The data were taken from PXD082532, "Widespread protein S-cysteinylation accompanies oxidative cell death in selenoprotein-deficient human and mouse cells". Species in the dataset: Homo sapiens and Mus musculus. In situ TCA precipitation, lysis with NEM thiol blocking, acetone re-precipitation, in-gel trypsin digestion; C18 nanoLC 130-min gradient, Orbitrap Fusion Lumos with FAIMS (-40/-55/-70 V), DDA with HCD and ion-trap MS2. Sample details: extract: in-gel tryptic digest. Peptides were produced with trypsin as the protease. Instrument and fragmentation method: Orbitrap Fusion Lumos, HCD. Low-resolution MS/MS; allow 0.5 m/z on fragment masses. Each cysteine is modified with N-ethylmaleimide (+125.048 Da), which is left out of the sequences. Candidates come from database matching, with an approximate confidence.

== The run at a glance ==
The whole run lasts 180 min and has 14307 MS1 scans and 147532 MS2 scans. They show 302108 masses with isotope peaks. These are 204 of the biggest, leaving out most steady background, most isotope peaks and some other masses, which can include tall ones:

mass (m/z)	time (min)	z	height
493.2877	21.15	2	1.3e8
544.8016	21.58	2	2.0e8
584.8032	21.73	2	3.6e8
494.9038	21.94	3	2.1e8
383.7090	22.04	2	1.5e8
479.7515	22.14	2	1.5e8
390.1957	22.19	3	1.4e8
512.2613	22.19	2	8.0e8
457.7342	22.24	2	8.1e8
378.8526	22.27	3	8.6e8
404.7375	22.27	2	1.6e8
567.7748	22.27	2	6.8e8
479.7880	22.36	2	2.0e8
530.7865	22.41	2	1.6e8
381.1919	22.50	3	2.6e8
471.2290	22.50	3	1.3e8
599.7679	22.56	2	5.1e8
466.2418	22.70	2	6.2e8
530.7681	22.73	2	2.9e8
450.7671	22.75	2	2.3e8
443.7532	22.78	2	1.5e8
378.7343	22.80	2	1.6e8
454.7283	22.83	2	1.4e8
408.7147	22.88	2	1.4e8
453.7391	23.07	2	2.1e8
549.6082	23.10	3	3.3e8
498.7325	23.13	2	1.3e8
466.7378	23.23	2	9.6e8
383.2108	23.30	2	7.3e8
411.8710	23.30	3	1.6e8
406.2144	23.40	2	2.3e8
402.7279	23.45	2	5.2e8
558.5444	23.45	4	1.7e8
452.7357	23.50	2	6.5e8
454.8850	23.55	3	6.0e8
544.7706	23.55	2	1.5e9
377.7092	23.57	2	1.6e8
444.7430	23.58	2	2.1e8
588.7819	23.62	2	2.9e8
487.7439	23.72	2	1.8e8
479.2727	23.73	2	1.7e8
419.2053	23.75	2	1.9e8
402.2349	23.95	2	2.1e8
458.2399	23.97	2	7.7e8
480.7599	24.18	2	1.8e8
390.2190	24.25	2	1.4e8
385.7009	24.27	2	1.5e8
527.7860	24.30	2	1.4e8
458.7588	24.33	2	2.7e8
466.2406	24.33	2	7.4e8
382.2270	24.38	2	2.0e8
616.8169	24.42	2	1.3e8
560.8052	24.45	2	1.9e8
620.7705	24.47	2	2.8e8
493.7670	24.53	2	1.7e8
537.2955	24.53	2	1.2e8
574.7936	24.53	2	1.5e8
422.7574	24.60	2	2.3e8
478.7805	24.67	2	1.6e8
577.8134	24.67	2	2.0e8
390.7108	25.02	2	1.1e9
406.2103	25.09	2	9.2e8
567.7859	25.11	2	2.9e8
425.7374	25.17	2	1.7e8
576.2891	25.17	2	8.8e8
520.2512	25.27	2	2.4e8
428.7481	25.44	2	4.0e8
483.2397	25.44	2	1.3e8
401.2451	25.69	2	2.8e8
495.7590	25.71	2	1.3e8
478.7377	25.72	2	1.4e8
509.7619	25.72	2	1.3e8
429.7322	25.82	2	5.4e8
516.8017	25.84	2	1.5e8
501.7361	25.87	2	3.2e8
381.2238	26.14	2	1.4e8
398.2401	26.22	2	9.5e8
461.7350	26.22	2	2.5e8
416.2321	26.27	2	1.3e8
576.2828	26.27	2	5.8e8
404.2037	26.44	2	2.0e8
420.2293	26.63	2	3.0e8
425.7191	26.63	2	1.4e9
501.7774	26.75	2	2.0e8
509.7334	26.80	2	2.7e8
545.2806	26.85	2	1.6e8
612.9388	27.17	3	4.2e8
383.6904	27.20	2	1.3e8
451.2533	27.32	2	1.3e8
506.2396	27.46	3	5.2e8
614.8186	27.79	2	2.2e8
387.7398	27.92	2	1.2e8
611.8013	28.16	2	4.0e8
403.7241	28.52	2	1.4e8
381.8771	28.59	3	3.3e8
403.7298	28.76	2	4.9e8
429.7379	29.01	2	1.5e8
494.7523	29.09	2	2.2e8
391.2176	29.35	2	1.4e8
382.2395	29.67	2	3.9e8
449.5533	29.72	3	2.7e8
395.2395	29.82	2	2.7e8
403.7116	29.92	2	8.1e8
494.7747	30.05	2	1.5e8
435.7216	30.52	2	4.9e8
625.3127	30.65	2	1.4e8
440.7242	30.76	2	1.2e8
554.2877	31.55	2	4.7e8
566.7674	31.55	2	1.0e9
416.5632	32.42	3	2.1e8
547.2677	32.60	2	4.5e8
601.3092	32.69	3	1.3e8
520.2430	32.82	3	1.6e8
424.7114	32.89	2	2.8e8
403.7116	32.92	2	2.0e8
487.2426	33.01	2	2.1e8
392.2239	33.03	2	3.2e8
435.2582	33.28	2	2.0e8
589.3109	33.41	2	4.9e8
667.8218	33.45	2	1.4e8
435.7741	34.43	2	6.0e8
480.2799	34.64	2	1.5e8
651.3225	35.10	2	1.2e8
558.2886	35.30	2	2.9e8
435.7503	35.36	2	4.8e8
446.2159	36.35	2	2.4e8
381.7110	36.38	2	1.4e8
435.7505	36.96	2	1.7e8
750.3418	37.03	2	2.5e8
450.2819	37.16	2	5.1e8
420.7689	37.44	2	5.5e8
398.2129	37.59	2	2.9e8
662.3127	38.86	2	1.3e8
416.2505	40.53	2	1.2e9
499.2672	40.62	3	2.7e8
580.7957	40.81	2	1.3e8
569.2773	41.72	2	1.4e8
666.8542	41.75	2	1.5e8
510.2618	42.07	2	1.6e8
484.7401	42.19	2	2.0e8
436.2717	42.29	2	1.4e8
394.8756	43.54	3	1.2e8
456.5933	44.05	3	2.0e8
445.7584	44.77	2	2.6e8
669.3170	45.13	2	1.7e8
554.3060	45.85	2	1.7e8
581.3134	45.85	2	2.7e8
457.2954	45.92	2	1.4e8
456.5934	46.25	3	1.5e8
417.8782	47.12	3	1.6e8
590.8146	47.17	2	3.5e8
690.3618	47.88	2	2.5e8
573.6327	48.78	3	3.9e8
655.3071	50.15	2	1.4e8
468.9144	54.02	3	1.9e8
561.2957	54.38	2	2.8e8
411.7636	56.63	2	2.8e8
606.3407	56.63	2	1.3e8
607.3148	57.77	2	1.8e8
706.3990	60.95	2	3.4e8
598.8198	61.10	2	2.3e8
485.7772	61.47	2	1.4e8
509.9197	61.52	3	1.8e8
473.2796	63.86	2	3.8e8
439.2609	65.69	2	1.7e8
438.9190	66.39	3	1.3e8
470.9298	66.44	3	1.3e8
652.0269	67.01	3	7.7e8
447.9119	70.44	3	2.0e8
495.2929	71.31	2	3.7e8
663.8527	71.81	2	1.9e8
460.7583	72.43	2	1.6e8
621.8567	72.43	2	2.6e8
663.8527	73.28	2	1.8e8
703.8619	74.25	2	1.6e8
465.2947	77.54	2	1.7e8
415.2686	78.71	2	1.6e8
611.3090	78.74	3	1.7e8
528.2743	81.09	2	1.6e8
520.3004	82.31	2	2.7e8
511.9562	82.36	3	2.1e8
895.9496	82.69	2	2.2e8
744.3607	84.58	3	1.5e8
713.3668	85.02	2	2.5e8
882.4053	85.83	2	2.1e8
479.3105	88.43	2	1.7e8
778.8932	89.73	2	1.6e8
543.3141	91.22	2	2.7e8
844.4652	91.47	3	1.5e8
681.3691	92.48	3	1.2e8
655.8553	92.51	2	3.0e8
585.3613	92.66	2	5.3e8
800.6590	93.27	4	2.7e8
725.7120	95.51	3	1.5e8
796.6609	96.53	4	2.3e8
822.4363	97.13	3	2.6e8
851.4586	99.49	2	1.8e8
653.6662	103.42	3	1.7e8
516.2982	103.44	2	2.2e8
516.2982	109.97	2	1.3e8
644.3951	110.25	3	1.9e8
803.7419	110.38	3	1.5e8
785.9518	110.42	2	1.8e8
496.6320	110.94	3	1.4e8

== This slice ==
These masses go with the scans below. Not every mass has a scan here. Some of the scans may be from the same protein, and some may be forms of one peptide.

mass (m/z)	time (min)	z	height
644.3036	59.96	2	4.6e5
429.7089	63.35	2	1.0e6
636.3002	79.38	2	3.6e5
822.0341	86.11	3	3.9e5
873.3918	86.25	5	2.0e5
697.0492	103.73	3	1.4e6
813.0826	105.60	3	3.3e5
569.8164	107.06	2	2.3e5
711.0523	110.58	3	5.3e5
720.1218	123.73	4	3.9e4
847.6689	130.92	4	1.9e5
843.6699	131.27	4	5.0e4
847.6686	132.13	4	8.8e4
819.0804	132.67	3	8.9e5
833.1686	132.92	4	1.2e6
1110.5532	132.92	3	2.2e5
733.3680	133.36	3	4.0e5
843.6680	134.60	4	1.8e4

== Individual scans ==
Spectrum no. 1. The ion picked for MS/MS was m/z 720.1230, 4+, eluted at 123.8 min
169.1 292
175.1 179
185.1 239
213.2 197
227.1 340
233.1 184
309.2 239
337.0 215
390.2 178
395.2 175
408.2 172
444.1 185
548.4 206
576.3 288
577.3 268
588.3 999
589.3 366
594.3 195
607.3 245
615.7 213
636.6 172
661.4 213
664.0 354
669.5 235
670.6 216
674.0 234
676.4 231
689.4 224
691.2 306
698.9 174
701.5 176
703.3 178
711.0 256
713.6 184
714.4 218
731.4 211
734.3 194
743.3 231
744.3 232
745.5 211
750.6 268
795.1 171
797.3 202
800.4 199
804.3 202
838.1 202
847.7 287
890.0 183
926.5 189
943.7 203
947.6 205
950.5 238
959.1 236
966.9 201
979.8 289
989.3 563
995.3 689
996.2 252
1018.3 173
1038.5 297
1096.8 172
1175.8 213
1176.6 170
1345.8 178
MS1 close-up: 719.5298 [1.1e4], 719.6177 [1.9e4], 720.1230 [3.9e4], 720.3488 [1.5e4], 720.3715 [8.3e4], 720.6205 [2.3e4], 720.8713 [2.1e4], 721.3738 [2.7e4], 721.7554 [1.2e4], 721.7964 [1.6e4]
Assignment: [Acetyl]-FFAPAILSPNLFQLTPHHTDPQTSR, unlikely
From: Ras GTPase-activating protein 3 (RASA3, Q14644, Homo sapiens), if the peptide is right
Marked peaks: y1 = 175.1, a2 = 309.2, b2 = 337.0, b3-H2O = 390.2, b3 = 408.2, b5 = 576.3, y5 = 588.3, y5 isotope = 589.3, a6 = 661.4, y17^3+ = 664.0, b6 = 689.4, y6 = 703.3, y7 = 804.3, y17^2+ = 995.3, y18^2+ = 1038.5, y10 = 1175.8

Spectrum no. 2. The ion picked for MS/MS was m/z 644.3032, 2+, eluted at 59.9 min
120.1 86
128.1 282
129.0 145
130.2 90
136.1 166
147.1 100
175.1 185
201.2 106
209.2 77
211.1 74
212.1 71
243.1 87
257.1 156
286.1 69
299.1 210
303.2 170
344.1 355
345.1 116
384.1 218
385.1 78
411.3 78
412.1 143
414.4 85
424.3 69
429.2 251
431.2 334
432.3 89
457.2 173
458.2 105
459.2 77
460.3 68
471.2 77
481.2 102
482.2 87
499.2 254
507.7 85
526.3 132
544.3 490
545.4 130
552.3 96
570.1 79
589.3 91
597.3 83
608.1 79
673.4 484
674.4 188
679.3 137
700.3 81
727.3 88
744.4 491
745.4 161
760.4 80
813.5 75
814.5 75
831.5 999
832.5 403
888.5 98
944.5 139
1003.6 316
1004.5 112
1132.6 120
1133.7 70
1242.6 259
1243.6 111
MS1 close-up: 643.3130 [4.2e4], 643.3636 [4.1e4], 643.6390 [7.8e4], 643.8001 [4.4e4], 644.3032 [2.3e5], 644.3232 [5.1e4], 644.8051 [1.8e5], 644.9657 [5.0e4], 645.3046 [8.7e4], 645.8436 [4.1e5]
Assignment: CDISAEIQQR, confident
From: Protein PML (PML, P29590, Homo sapiens)
Marked peaks: y1 = 175.1, a1 = 201.2, y2-NH3 = 286.1, y2 = 303.2, b2 = 344.1, a3 = 429.2, y3 = 431.2, y3 isotope = 432.3, b3 = 457.2, y4-H2O or b4-H2O = 526.3, y4 = 544.3, y4 isotope = 545.4, b5-H2O = 597.3, y5 = 673.4, y5 isotope = 674.4, y6 = 744.4, y6 isotope = 745.4, y7-H2O = 813.5, y7-NH3 = 814.5, y7 = 831.5, y7 isotope = 832.5, y8 = 944.5

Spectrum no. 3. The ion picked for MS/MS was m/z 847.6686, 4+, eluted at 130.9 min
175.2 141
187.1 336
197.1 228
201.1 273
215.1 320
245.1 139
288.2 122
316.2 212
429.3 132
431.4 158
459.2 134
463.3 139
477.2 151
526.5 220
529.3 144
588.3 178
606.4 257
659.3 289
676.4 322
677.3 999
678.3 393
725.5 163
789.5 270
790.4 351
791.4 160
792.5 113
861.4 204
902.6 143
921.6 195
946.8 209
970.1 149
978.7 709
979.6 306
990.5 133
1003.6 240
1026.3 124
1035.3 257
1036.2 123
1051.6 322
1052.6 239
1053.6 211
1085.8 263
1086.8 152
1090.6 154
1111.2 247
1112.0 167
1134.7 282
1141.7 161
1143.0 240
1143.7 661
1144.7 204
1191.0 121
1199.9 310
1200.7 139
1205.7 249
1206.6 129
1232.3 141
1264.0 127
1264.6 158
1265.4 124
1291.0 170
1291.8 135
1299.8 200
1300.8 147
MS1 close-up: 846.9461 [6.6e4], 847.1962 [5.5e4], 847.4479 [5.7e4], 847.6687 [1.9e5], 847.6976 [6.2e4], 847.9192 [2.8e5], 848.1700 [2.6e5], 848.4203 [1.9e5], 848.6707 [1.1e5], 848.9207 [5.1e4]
Assignment: [Acetyl]-TAFDEAIAELDTLNEESYKDSTLIM[Oxidation]QLLR, probable
From: 14-3-3 protein beta/alpha (YWHAB, P31946, Homo sapiens)
Marked peaks: y1 = 175.2, a2 = 187.1, b2 = 215.1, y2 = 288.2, b4-H2O = 459.2, b4 = 477.2, y4 = 529.3, b5-H2O = 588.3, b5 = 606.4, b6-H2O or y5-NH3 = 659.3, y5 = 676.4, b6 = 677.3, b6 isotope = 678.3, y6 = 789.5, b7 = 790.4, b7 isotope = 791.4, b8 = 861.4, y7 = 902.6, y15^2+ = 921.6, y16^2+ = 978.7, b9 = 990.5, y8 = 1003.6, y17^2+ = 1035.3, y18^2+ = 1085.8, y9 = 1090.6, y19^2+ = 1143.0, y20^2+ = 1199.9, y10 = 1205.7, y10 isotope = 1206.6, y21^2+ = 1264.6, y22^2+ = 1299.8

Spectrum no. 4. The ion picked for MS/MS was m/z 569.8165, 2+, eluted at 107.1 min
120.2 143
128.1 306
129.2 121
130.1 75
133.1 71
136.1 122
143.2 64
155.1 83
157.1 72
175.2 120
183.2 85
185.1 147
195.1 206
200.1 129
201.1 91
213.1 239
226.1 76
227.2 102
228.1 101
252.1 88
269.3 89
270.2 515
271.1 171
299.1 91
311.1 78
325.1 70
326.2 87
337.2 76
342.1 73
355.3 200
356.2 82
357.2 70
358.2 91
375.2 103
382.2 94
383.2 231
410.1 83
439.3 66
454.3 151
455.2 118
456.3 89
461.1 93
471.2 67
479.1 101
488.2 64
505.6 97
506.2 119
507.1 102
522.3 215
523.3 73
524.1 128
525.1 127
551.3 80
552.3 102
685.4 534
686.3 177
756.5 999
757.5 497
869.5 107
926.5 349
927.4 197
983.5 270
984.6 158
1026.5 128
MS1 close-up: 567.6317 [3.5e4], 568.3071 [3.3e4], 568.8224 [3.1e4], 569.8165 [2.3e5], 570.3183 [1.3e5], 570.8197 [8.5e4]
Assignment: [Acetyl]-LGGIAYFLSR, probable
From: ATP-dependent DNA/RNA helicase DHX36 (DHX36, Q9H2U1, Homo sapiens)
Marked peaks: imm F = 120.2, a1 = 128.1, imm Y = 136.1, y1-H2O = 157.1, y1 = 175.2, a2 = 185.1, b2-H2O = 195.1, b2 = 213.1, b3-H2O = 252.1, b3 = 270.2, a4 = 355.3, y3-NH3 = 358.2, y3 = 375.2, b4 = 383.2, b5 = 454.3, y4 = 522.3, y4 isotope = 523.3, y5 = 685.4, y5 isotope = 686.3, y6 = 756.5, y6 isotope = 757.5, y7 = 869.5, y8 = 926.5, y8 isotope = 927.4, y9 = 983.5, y9 isotope = 984.6

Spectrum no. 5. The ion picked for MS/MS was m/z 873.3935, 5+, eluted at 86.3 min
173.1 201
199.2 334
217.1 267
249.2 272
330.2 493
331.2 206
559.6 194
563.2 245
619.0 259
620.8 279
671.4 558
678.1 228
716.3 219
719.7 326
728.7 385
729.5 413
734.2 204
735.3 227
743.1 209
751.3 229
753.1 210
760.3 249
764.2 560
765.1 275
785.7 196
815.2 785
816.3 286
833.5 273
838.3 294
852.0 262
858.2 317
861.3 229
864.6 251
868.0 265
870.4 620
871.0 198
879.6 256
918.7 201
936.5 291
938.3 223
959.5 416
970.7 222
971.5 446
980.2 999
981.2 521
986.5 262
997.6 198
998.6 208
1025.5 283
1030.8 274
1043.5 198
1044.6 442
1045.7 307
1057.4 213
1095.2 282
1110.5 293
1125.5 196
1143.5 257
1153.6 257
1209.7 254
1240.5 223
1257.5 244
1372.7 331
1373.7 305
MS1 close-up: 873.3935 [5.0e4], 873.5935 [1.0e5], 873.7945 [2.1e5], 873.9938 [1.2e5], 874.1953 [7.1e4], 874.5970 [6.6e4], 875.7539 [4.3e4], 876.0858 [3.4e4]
Assignment: [Acetyl]-SSISSVLKDPDSNPYSLLDNTESDQTADTDASESHHSTNR, probable
From: RNA-binding protein FXR1 (FXR1, P51114, Homo sapiens)
Marked peaks: b2 = 217.1, b3 = 330.2, y10^2+ = 563.2, y11^2+ or b12-H2O^2+ = 620.8, y12^2+ = 671.4, b7 = 716.3, y13^2+ = 728.7, b14^2+ = 735.3, y6 = 751.3, y14^2+ = 764.2, y15^2+ = 815.2, y7 = 838.3, y17^2+ = 936.5, b9 = 959.5, y18^2+ = 980.2, y19^2+ = 1044.6, y20^2+ = 1095.2, y10 = 1125.5, b11-H2O = 1153.6, y22^2+ = 1209.7, y11 = 1240.5, b13 = 1372.7, b13 isotope = 1373.7

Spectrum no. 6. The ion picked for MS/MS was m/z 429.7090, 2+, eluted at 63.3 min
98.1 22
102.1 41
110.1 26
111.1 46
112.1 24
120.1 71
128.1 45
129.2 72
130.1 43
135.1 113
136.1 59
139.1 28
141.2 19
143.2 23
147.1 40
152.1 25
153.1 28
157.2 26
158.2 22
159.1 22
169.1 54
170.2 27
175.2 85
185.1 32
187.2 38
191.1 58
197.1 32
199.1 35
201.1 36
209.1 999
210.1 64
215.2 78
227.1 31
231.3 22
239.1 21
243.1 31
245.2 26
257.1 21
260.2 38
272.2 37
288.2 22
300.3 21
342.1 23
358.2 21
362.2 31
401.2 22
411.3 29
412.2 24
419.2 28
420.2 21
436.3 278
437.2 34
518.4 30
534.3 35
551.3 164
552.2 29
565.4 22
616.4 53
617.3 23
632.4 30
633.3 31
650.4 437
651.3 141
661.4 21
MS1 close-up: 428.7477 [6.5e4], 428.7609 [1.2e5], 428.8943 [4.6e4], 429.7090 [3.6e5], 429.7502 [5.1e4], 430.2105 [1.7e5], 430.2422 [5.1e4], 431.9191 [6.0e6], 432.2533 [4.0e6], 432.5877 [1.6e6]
Assignment: unknown

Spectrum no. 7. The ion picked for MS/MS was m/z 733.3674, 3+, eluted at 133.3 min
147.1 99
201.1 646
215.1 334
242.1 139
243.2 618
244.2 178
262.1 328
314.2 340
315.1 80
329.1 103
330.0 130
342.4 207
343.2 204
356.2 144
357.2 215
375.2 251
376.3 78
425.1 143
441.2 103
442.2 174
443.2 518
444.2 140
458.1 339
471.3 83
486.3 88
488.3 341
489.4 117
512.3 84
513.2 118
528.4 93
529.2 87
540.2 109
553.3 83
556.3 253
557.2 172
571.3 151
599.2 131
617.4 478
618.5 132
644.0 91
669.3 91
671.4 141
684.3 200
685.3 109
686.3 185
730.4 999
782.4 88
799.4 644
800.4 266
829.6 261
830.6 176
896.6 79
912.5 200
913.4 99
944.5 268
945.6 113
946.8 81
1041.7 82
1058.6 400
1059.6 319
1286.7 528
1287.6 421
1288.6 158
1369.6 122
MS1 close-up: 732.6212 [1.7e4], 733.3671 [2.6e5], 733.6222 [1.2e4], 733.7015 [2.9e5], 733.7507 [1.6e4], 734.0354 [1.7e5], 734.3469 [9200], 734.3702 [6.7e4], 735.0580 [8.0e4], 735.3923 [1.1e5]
Assignment: IEAELQDICNDVLELLDK, confident
From: 14-3-3 protein beta/alpha (YWHAB, P31946, Homo sapiens)
Marked peaks: y1 = 147.1, a2 = 215.1, b2 = 243.2, y2 = 262.1, b3 = 314.2, y3-H2O = 357.2, y3 = 375.2, y3 isotope = 376.3, b4-H2O = 425.1, b4 = 443.2, b4 isotope = 444.2, y4-NH3 = 471.3, y4 = 488.3, y4 isotope = 489.4, a5 = 528.4, b5 = 556.3, y5 = 617.4, y5 isotope = 618.5, y10^2+ = 644.0, b6 = 684.3, y6 = 730.4, b7-NH3 or b13-H2O^2+ = 782.4, b7 = 799.4, b7 isotope = 800.4, y7 = 829.6, y7 isotope = 830.6, b8 = 912.5, b8 isotope = 913.4, y8 = 944.5, y8 isotope = 945.6, y9 = 1058.6, y9 isotope = 1059.6, y10 = 1286.7, y10 isotope = 1287.6, b11 = 1369.6

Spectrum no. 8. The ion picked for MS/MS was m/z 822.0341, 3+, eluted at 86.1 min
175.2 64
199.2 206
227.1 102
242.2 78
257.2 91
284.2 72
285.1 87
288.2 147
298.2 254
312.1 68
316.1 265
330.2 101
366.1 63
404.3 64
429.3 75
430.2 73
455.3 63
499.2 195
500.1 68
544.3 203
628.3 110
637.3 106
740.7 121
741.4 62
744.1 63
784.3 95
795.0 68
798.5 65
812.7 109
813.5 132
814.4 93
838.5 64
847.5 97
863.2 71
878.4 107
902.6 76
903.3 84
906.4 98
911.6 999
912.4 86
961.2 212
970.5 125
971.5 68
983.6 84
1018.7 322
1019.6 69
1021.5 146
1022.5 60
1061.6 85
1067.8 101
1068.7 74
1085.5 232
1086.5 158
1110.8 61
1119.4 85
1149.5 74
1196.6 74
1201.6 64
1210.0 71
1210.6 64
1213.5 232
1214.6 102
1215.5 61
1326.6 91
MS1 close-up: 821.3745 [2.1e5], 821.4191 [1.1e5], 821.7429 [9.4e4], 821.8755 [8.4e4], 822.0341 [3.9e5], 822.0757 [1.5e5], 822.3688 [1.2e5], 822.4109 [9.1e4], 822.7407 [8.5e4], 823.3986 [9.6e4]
Assignment: CTVDVPEDLREACANENAHK, probable
From: RNA-binding protein FXR1 (FXR1, P51114, Homo sapiens)
Marked peaks: y2 = 284.2, b2-H2O = 312.1, b2 = 330.2, b3 = 429.3, b4 = 544.3, y13^2+ = 798.5, y14^2+ = 863.2, y15-H2O^2+ = 902.6, y15^2+ = 911.6, y16^2+ = 961.2, y17^2+ = 1018.7

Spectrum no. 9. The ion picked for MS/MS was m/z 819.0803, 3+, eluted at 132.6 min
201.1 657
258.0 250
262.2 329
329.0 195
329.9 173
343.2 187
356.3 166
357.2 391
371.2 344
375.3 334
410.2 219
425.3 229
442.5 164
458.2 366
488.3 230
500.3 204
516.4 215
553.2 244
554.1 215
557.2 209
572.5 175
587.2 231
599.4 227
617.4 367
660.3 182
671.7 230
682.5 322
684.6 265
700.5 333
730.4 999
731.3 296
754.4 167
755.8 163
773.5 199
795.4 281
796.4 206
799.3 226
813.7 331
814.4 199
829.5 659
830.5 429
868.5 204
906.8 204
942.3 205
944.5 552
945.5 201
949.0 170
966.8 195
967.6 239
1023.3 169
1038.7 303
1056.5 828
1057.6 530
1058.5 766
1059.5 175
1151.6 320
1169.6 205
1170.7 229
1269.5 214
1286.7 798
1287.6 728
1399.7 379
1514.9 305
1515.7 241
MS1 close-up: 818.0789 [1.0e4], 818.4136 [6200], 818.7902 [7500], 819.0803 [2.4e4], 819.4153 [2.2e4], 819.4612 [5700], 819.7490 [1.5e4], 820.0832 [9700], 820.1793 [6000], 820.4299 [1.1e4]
Against scan 7, the neutral mass is about 257.14 Da heavier. Recurring here: scan 7's y3, y4, y5, y6, y7, y8, y9 and y10. Moved by the same mass: that scan's b2 to 500.3 (b4 here), b7 to 1056.5 (b9 here), b8 to 1169.6 (b10 here).
Assignment: EKIEAELQDICNDVLELLDK, confident
From: 14-3-3 protein beta/alpha (YWHAB, P31946, Homo sapiens)
Marked peaks: b2 = 258.0, y2 = 262.2, a3 = 343.2, b3 = 371.2, y3 = 375.3, y4 = 488.3, b4 = 500.3, b5-H2O = 553.2, y5-H2O = 599.4, y5 = 617.4, b6 or y11^2+ = 700.5, y6 = 730.4, y6 isotope = 731.3, b7-H2O = 795.4, y7 = 829.5, y7 isotope = 830.5, y8 = 944.5, y8 isotope = 945.5, b9 = 1056.5, b9 isotope = 1057.6, y9 = 1058.5, y9 isotope = 1059.5, b10 = 1169.6, y10 = 1286.7, y10 isotope = 1287.6, y11 = 1399.7, y12 = 1514.9

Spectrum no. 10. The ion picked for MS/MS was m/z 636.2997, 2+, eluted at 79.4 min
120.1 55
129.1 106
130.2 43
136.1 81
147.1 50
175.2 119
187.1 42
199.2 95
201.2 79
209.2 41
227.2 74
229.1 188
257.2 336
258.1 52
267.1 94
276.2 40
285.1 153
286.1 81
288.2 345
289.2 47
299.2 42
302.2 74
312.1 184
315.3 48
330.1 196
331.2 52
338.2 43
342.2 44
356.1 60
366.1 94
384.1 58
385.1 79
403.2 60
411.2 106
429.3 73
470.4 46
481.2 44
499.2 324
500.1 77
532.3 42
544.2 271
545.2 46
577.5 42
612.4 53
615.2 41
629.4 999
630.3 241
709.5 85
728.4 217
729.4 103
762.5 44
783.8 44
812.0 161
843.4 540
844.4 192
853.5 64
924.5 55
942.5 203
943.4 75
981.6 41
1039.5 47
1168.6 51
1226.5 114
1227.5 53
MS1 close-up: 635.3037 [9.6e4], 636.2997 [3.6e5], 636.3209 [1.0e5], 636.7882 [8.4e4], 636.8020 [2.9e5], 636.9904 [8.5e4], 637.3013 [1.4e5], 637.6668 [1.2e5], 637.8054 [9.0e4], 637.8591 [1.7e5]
Relative to scan 8, this peptide measures about 1192.50 Da lighter. Shared peaks include that scan's b2, b3 and b4. Moved by the same mass, divided by the ion's charge: scan 8's y15^2+ to 315.3 (y5^2+ here).
Assignment: CTVDVPEDLR, confident
From: RNA-binding protein FXR1 (FXR1, P51114, Homo sapiens)
Marked peaks: y1 = 175.2, a1 = 201.2, y2 = 288.2, a2 = 302.2, b2-H2O = 312.1, y5^2+ = 315.3, b2 = 330.1, y3-H2O = 385.1, y3 = 403.2, b3-H2O = 411.2, b3 = 429.3, y4 = 532.3, b4 = 544.2, b4 isotope = 545.2, y5-NH3 = 612.4, y5 = 629.4, y5 isotope = 630.3, y6 = 728.4, y6 isotope = 729.4, y7 = 843.4, y7 isotope = 844.4, y8-H2O = 924.5, y8 = 942.5, y8 isotope = 943.4

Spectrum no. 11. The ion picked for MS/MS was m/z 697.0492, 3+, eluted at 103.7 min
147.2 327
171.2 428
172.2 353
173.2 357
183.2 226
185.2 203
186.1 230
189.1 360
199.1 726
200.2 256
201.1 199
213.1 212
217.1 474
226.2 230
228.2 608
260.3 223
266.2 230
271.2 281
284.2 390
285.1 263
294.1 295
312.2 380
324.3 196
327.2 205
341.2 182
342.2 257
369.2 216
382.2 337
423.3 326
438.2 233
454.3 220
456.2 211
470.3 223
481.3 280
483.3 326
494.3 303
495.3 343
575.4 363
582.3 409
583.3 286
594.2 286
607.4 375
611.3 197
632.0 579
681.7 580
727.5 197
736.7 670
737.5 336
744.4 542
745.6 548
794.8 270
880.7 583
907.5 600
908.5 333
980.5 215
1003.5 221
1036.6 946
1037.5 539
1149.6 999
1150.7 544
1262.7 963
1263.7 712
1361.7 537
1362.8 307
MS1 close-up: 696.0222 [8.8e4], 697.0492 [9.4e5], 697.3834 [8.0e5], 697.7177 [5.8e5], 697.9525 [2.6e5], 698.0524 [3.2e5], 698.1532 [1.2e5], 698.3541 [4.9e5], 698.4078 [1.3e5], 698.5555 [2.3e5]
Assignment: ESIGNVQVLLEYHIAYLK, confident
From: RNA-binding protein FXR1 (FXR1, P51114, Homo sapiens)
Marked peaks: y1 = 147.2, a2 = 189.1, b2-H2O = 199.1, b2 = 217.1, y2 = 260.3, b3-H2O = 312.2, b4-H2O = 369.2, y3 = 423.3, y7^2+ = 454.3, b5-H2O = 483.3, y4 = 494.3, y9^2+ = 575.4, b6-H2O = 582.3, y5 = 607.4, y10^2+ = 632.0, y11^2+ = 681.7, y6-NH3 = 727.5, y6 = 744.4, y12^2+ = 745.6, y13^2+ = 794.8, y15^2+ = 880.7, y7 = 907.5, y7 isotope = 908.5, y17^2+ = 980.5, y8 = 1036.6, y8 isotope = 1037.5, y9 = 1149.6, y9 isotope = 1150.7, y10 = 1262.7, y10 isotope = 1263.7, y11 = 1361.7, y11 isotope = 1362.8

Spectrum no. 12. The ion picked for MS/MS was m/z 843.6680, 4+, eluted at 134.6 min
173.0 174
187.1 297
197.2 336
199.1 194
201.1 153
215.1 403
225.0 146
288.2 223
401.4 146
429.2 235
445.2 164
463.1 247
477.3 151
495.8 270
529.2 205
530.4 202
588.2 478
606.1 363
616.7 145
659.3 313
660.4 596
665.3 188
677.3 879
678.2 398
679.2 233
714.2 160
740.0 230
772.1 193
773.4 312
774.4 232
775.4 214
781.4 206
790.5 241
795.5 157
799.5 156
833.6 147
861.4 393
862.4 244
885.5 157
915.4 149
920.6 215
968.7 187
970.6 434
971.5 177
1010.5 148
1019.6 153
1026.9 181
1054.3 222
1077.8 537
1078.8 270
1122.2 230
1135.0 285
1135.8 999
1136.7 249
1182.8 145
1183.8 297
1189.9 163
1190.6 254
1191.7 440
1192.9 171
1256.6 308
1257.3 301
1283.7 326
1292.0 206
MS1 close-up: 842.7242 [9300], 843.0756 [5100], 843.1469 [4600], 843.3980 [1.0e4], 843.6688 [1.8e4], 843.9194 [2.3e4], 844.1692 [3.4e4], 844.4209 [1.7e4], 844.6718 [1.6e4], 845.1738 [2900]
Compared with scan 3, this peptide measures about 16.00 Da lighter. The peaks in common include that scan's b2, b4, b5, b6, b8, y2 and y4. Moved by the same mass, divided by the ion's charge: that scan's y5 to 660.4, y6 to 773.4, y16^2+ to 970.6, y17^2+ to 1026.9, y18^2+ to 1077.8.
Assignment: [Acetyl]-TAFDEAIAELDTLNEESYKDSTLIMQLLR, probable
From: 14-3-3 protein beta/alpha (YWHAB, P31946, Homo sapiens)
Marked peaks: a2 = 187.1, b2-H2O = 197.2, y3^2+ = 201.1, b2 = 215.1, y2 = 288.2, y3 = 401.4, b4 = 477.3, y4 = 529.2, b5-H2O = 588.2, b5 = 606.1, b6-H2O or y11^2+ = 659.3, y5 = 660.4, b6 = 677.3, b6 isotope = 678.2, y6 = 773.4, b8 = 861.4, b8 isotope = 862.4, y16^2+ = 970.6, y17^2+ = 1026.9, y18^2+ = 1077.8, y19^2+ = 1135.0, y20-H2O^2+ = 1182.8, y20^2+ = 1191.7, y21^2+ = 1256.6

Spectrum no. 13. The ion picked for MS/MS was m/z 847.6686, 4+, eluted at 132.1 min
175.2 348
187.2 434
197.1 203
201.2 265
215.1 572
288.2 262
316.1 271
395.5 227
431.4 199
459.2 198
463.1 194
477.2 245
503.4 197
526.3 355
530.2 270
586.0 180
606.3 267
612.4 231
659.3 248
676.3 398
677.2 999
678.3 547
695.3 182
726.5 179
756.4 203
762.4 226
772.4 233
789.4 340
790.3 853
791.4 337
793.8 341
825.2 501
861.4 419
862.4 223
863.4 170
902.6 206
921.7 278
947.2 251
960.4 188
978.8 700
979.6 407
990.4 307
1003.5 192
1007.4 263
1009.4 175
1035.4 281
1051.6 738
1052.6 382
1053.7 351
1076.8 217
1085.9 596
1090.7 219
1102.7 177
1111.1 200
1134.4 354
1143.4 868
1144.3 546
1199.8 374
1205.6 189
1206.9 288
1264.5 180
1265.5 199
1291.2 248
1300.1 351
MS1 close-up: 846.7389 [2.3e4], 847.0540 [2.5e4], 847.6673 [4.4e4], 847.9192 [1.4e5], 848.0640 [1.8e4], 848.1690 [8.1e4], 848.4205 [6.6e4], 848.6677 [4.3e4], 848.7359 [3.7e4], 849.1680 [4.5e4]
Same precursor as scan 3. The peaks in common include scan 3's y10, y15^2+, y16^2+, y17^2+, y18^2+, y19^2+, y20^2+ and y21^2+.
Assignment: [Acetyl]-TAFDEAIAELDTLNEESYKDSTLIM[Oxidation]QLLR, likely
From: 14-3-3 protein beta/alpha (YWHAB, P31946, Homo sapiens), if the peptide is right
Marked peaks: y1 = 175.2, a2 = 187.2, b2-H2O = 197.1, y3^2+ = 201.2, b2 = 215.1, y2 = 288.2, y6^2+ = 395.5, b4-H2O = 459.2, b4 = 477.2, b5 = 606.3, b6-H2O = 659.3, y5 = 676.3, b6 = 677.2, b6 isotope = 678.3, y19^3+ or a7 = 762.4, y6-NH3 or b7-H2O = 772.4, y6 = 789.4, b7 = 790.3, b7 isotope = 791.4, b8 = 861.4, b8 isotope = 862.4, y7 = 902.6, y15^2+ = 921.7, y16^2+ = 978.8, b9 = 990.4, y8 = 1003.5, y17^2+ = 1035.4, y18^2+ = 1085.9, y9 = 1090.7, y19^2+ = 1143.4, y20^2+ = 1199.8, y10 = 1205.6, y21^2+ = 1264.5, b23^2+ or y22^2+ = 1300.1

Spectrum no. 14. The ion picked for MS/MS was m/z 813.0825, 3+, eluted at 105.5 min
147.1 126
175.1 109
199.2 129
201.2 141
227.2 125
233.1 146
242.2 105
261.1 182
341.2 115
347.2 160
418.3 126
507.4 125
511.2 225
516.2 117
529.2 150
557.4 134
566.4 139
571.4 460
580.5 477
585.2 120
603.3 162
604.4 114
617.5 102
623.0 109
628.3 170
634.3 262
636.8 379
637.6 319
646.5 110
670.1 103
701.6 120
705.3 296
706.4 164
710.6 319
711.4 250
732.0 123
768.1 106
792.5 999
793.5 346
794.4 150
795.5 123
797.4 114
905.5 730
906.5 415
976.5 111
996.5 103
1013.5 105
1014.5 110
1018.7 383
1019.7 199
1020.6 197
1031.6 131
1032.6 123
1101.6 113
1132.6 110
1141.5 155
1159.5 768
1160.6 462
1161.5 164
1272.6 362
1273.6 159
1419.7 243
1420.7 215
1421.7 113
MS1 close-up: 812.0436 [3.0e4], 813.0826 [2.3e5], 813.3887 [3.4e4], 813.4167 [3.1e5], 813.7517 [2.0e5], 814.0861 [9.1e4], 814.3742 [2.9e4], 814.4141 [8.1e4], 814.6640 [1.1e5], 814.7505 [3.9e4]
Assignment: no reliable match

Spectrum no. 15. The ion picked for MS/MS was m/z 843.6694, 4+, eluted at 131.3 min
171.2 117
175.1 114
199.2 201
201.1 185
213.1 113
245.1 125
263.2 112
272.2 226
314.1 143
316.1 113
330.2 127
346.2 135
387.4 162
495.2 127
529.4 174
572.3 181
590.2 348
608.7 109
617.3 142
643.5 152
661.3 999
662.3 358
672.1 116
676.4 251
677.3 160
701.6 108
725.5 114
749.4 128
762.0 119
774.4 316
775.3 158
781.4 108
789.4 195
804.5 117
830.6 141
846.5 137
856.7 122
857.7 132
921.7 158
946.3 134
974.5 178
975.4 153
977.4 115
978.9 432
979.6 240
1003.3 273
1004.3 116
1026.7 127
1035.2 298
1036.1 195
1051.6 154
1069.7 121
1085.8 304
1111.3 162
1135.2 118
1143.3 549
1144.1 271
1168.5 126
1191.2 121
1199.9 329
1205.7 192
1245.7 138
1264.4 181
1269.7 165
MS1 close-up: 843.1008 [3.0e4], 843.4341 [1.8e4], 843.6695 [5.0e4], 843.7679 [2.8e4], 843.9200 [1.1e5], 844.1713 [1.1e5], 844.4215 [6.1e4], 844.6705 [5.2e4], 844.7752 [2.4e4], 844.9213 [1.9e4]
Relative to scan 3, this peptide measures about 16.00 Da lighter. The peaks in common include scan 3's y10, y15^2+, y16^2+, y17^2+, y18^2+, y19^2+, y20^2+ and y21^2+. Moved by the same mass: that scan's b2 to 199.2, b5 to 590.2, b6 to 661.3, b7 to 774.4, b9 to 974.5.
Assignment: [Delta:H(2)C(2)]-TAFDEAIAELDTLNEESYKDSTLIM[Oxidation]QLLR, likely
From: 14-3-3 protein beta/alpha (YWHAB, P31946, Homo sapiens), if the peptide is right
Marked peaks: a2 = 171.2, y1 = 175.1, b2 = 199.2, b3 = 346.2, y4 = 529.4, b5-H2O = 572.3, b5 = 590.2, b6 = 661.3, b6 isotope = 662.3, y5 = 676.4, b7 = 774.4, b7 isotope = 775.3, y6 = 789.4, b15^2+ = 830.6, y15^2+ = 921.7, b9 = 974.5, y16^2+ = 978.9, y17^2+ = 1035.2, y18^2+ = 1085.8, y19^2+ = 1143.3, y20^2+ = 1199.9, y10 = 1205.7, y21^2+ = 1264.4

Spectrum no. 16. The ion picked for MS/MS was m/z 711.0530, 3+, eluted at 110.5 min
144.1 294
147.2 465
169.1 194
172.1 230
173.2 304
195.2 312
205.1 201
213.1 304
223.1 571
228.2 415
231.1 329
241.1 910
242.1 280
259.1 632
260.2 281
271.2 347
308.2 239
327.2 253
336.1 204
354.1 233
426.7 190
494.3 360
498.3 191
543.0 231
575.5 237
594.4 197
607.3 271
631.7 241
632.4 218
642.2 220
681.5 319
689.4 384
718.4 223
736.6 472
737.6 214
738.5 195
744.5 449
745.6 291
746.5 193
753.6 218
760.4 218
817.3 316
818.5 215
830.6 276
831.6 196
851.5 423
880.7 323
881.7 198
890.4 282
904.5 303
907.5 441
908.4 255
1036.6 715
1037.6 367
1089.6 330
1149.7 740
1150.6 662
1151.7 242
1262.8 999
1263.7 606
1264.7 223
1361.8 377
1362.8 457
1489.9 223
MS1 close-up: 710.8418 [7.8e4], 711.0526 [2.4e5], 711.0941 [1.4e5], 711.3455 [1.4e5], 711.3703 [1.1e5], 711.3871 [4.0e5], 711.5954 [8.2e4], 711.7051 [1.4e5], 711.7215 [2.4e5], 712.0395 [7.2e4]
Compared with scan 11, the neutral mass is about 42.01 Da heavier. Recurring here: scan 11's y8, y9, y9^2+, y10, y10^2+, y11, y11^2+ and y15^2+. Shifted by that mass: scan 11's b2 to 259.1.
Assignment: [Acetyl]-ESIGNVQVLLEYHIAYLK, probable
From: RNA-binding protein FXR1 (FXR1, P51114, Homo sapiens)
Marked peaks: a1 = 144.1, y1 = 147.2, b1 = 172.1, a2 = 231.1, b2-H2O = 241.1, b2 = 259.1, y2 = 260.2, b3-H2O = 354.1, y4 = 494.3, y9^2+ = 575.5, y5 = 607.3, y10^2+ = 631.7, y11^2+ = 681.5, y6 = 744.5, y15^2+ = 880.7, y7-NH3 = 890.4, y7 = 907.5, y7 isotope = 908.4, y8 = 1036.6, y8 isotope = 1037.6, y9 = 1149.7, y9 isotope = 1150.6, y10 = 1262.8, y10 isotope = 1263.7, y11 = 1361.8, y12 = 1489.9

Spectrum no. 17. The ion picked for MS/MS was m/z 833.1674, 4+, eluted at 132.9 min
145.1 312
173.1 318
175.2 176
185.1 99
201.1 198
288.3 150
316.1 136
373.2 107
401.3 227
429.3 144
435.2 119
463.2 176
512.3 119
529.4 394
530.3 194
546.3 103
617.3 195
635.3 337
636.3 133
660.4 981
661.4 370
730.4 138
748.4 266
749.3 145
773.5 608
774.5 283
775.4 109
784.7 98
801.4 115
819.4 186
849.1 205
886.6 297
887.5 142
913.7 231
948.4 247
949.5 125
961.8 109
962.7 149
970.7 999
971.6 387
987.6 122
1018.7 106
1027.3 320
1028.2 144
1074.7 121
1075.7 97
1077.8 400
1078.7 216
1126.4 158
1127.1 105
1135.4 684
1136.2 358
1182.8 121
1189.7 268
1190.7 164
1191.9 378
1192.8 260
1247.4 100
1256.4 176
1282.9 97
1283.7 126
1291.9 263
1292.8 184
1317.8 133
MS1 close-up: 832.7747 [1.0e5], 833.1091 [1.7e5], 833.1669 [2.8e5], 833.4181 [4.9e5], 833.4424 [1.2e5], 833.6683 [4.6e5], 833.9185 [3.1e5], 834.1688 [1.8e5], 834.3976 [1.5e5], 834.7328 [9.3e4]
Compared with scan 12, the neutral mass is about 42.00 Da lighter. Shared peaks include scan 12's y5, y6, y16^2+, y17^2+, y18^2+, y19^2+, y20^2+ and y21^2+. Shifted by that mass: that scan's b2 to 173.1, b4 to 435.2, b6 to 635.3, b8 to 819.4.
Assignment: TAFDEAIAELDTLNEESYKDSTLIMQLLR, confident
From: 14-3-3 protein beta/alpha (YWHAB, P31946, Homo sapiens)
Marked peaks: a2 = 145.1, b2 = 173.1, y1 = 175.2, y3^2+ = 201.1, y2 = 288.3, y3 = 401.3, b4 = 435.2, y4 = 529.4, b5-H2O = 546.3, b6-H2O = 617.3, b6 = 635.3, b6 isotope = 636.3, y5 = 660.4, y5 isotope = 661.4, b7-H2O = 730.4, b7 = 748.4, b7 isotope = 749.3, y6 = 773.5, y6 isotope = 774.5, y13^2+ = 784.7, b8-H2O = 801.4, b8 = 819.4, y14^2+ = 849.1, y7 = 886.6, y7 isotope = 887.5, y15^2+ = 913.7, b9 = 948.4, b9 isotope = 949.5, y16^2+ = 970.7, y8 = 987.6, y17^2+ = 1027.3, y9 = 1074.7, y9 isotope = 1075.7, y18^2+ = 1077.8, y19^2+ = 1135.4, y20-H2O^2+ = 1182.8, y10 = 1189.7, y10 isotope = 1190.7, y20^2+ = 1191.9, y21^2+ = 1256.4, y22^2+ = 1291.9, y11 = 1317.8

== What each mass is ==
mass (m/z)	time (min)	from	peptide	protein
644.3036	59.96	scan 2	CDISAEIQQR	PML
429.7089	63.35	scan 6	not assigned	-
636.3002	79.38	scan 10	CTVDVPEDLR	FXR1
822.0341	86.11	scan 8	CTVDVPEDLREACANENAHK	FXR1
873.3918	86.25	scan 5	[Acetyl]-SSISSVLKDPDSNPYSLLDNTESDQTADTDASESHHSTNR	FXR1
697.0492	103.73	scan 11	ESIGNVQVLLEYHIAYLK	FXR1
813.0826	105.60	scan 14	not assigned	-
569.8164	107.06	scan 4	[Acetyl]-LGGIAYFLSR	DHX36
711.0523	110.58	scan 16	[Acetyl]-ESIGNVQVLLEYHIAYLK	FXR1
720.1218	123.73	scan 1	[Acetyl]-FFAPAILSPNLFQLTPHHTDPQTSR (only a guess)	RASA3, if the peptide is right
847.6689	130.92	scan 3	[Acetyl]-TAFDEAIAELDTLNEESYKDSTLIM[Oxidation]QLLR	YWHAB
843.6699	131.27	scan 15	[Delta:H(2)C(2)]-TAFDEAIAELDTLNEESYKDSTLIM[Oxidation]QLLR (uncertain)	YWHAB, if the peptide is right
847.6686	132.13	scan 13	[Acetyl]-TAFDEAIAELDTLNEESYKDSTLIM[Oxidation]QLLR (uncertain)	YWHAB, if the peptide is right
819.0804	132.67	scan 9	EKIEAELQDICNDVLELLDK	YWHAB
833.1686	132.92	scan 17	TAFDEAIAELDTLNEESYKDSTLIMQLLR	YWHAB
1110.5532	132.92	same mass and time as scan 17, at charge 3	TAFDEAIAELDTLNEESYKDSTLIMQLLR	YWHAB
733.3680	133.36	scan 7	IEAELQDICNDVLELLDK	YWHAB
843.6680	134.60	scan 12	[Acetyl]-TAFDEAIAELDTLNEESYKDSTLIMQLLR	YWHAB

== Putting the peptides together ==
- Scans 3, 7, 9, 12 and 17: 3 peptides of 14-3-3 protein beta/alpha (YWHAB, P31946, Homo sapiens). These scans cover residues 86-105 and 196-224 of its 246 residues. Scans 13 and 15 may belong here too.
- Scans 5, 8, 10, 11 and 16: 4 peptides of RNA-binding protein FXR1 (FXR1, P51114, Homo sapiens). These scans cover residues 129-148, 342-359 and 463-502 of its 621 residues.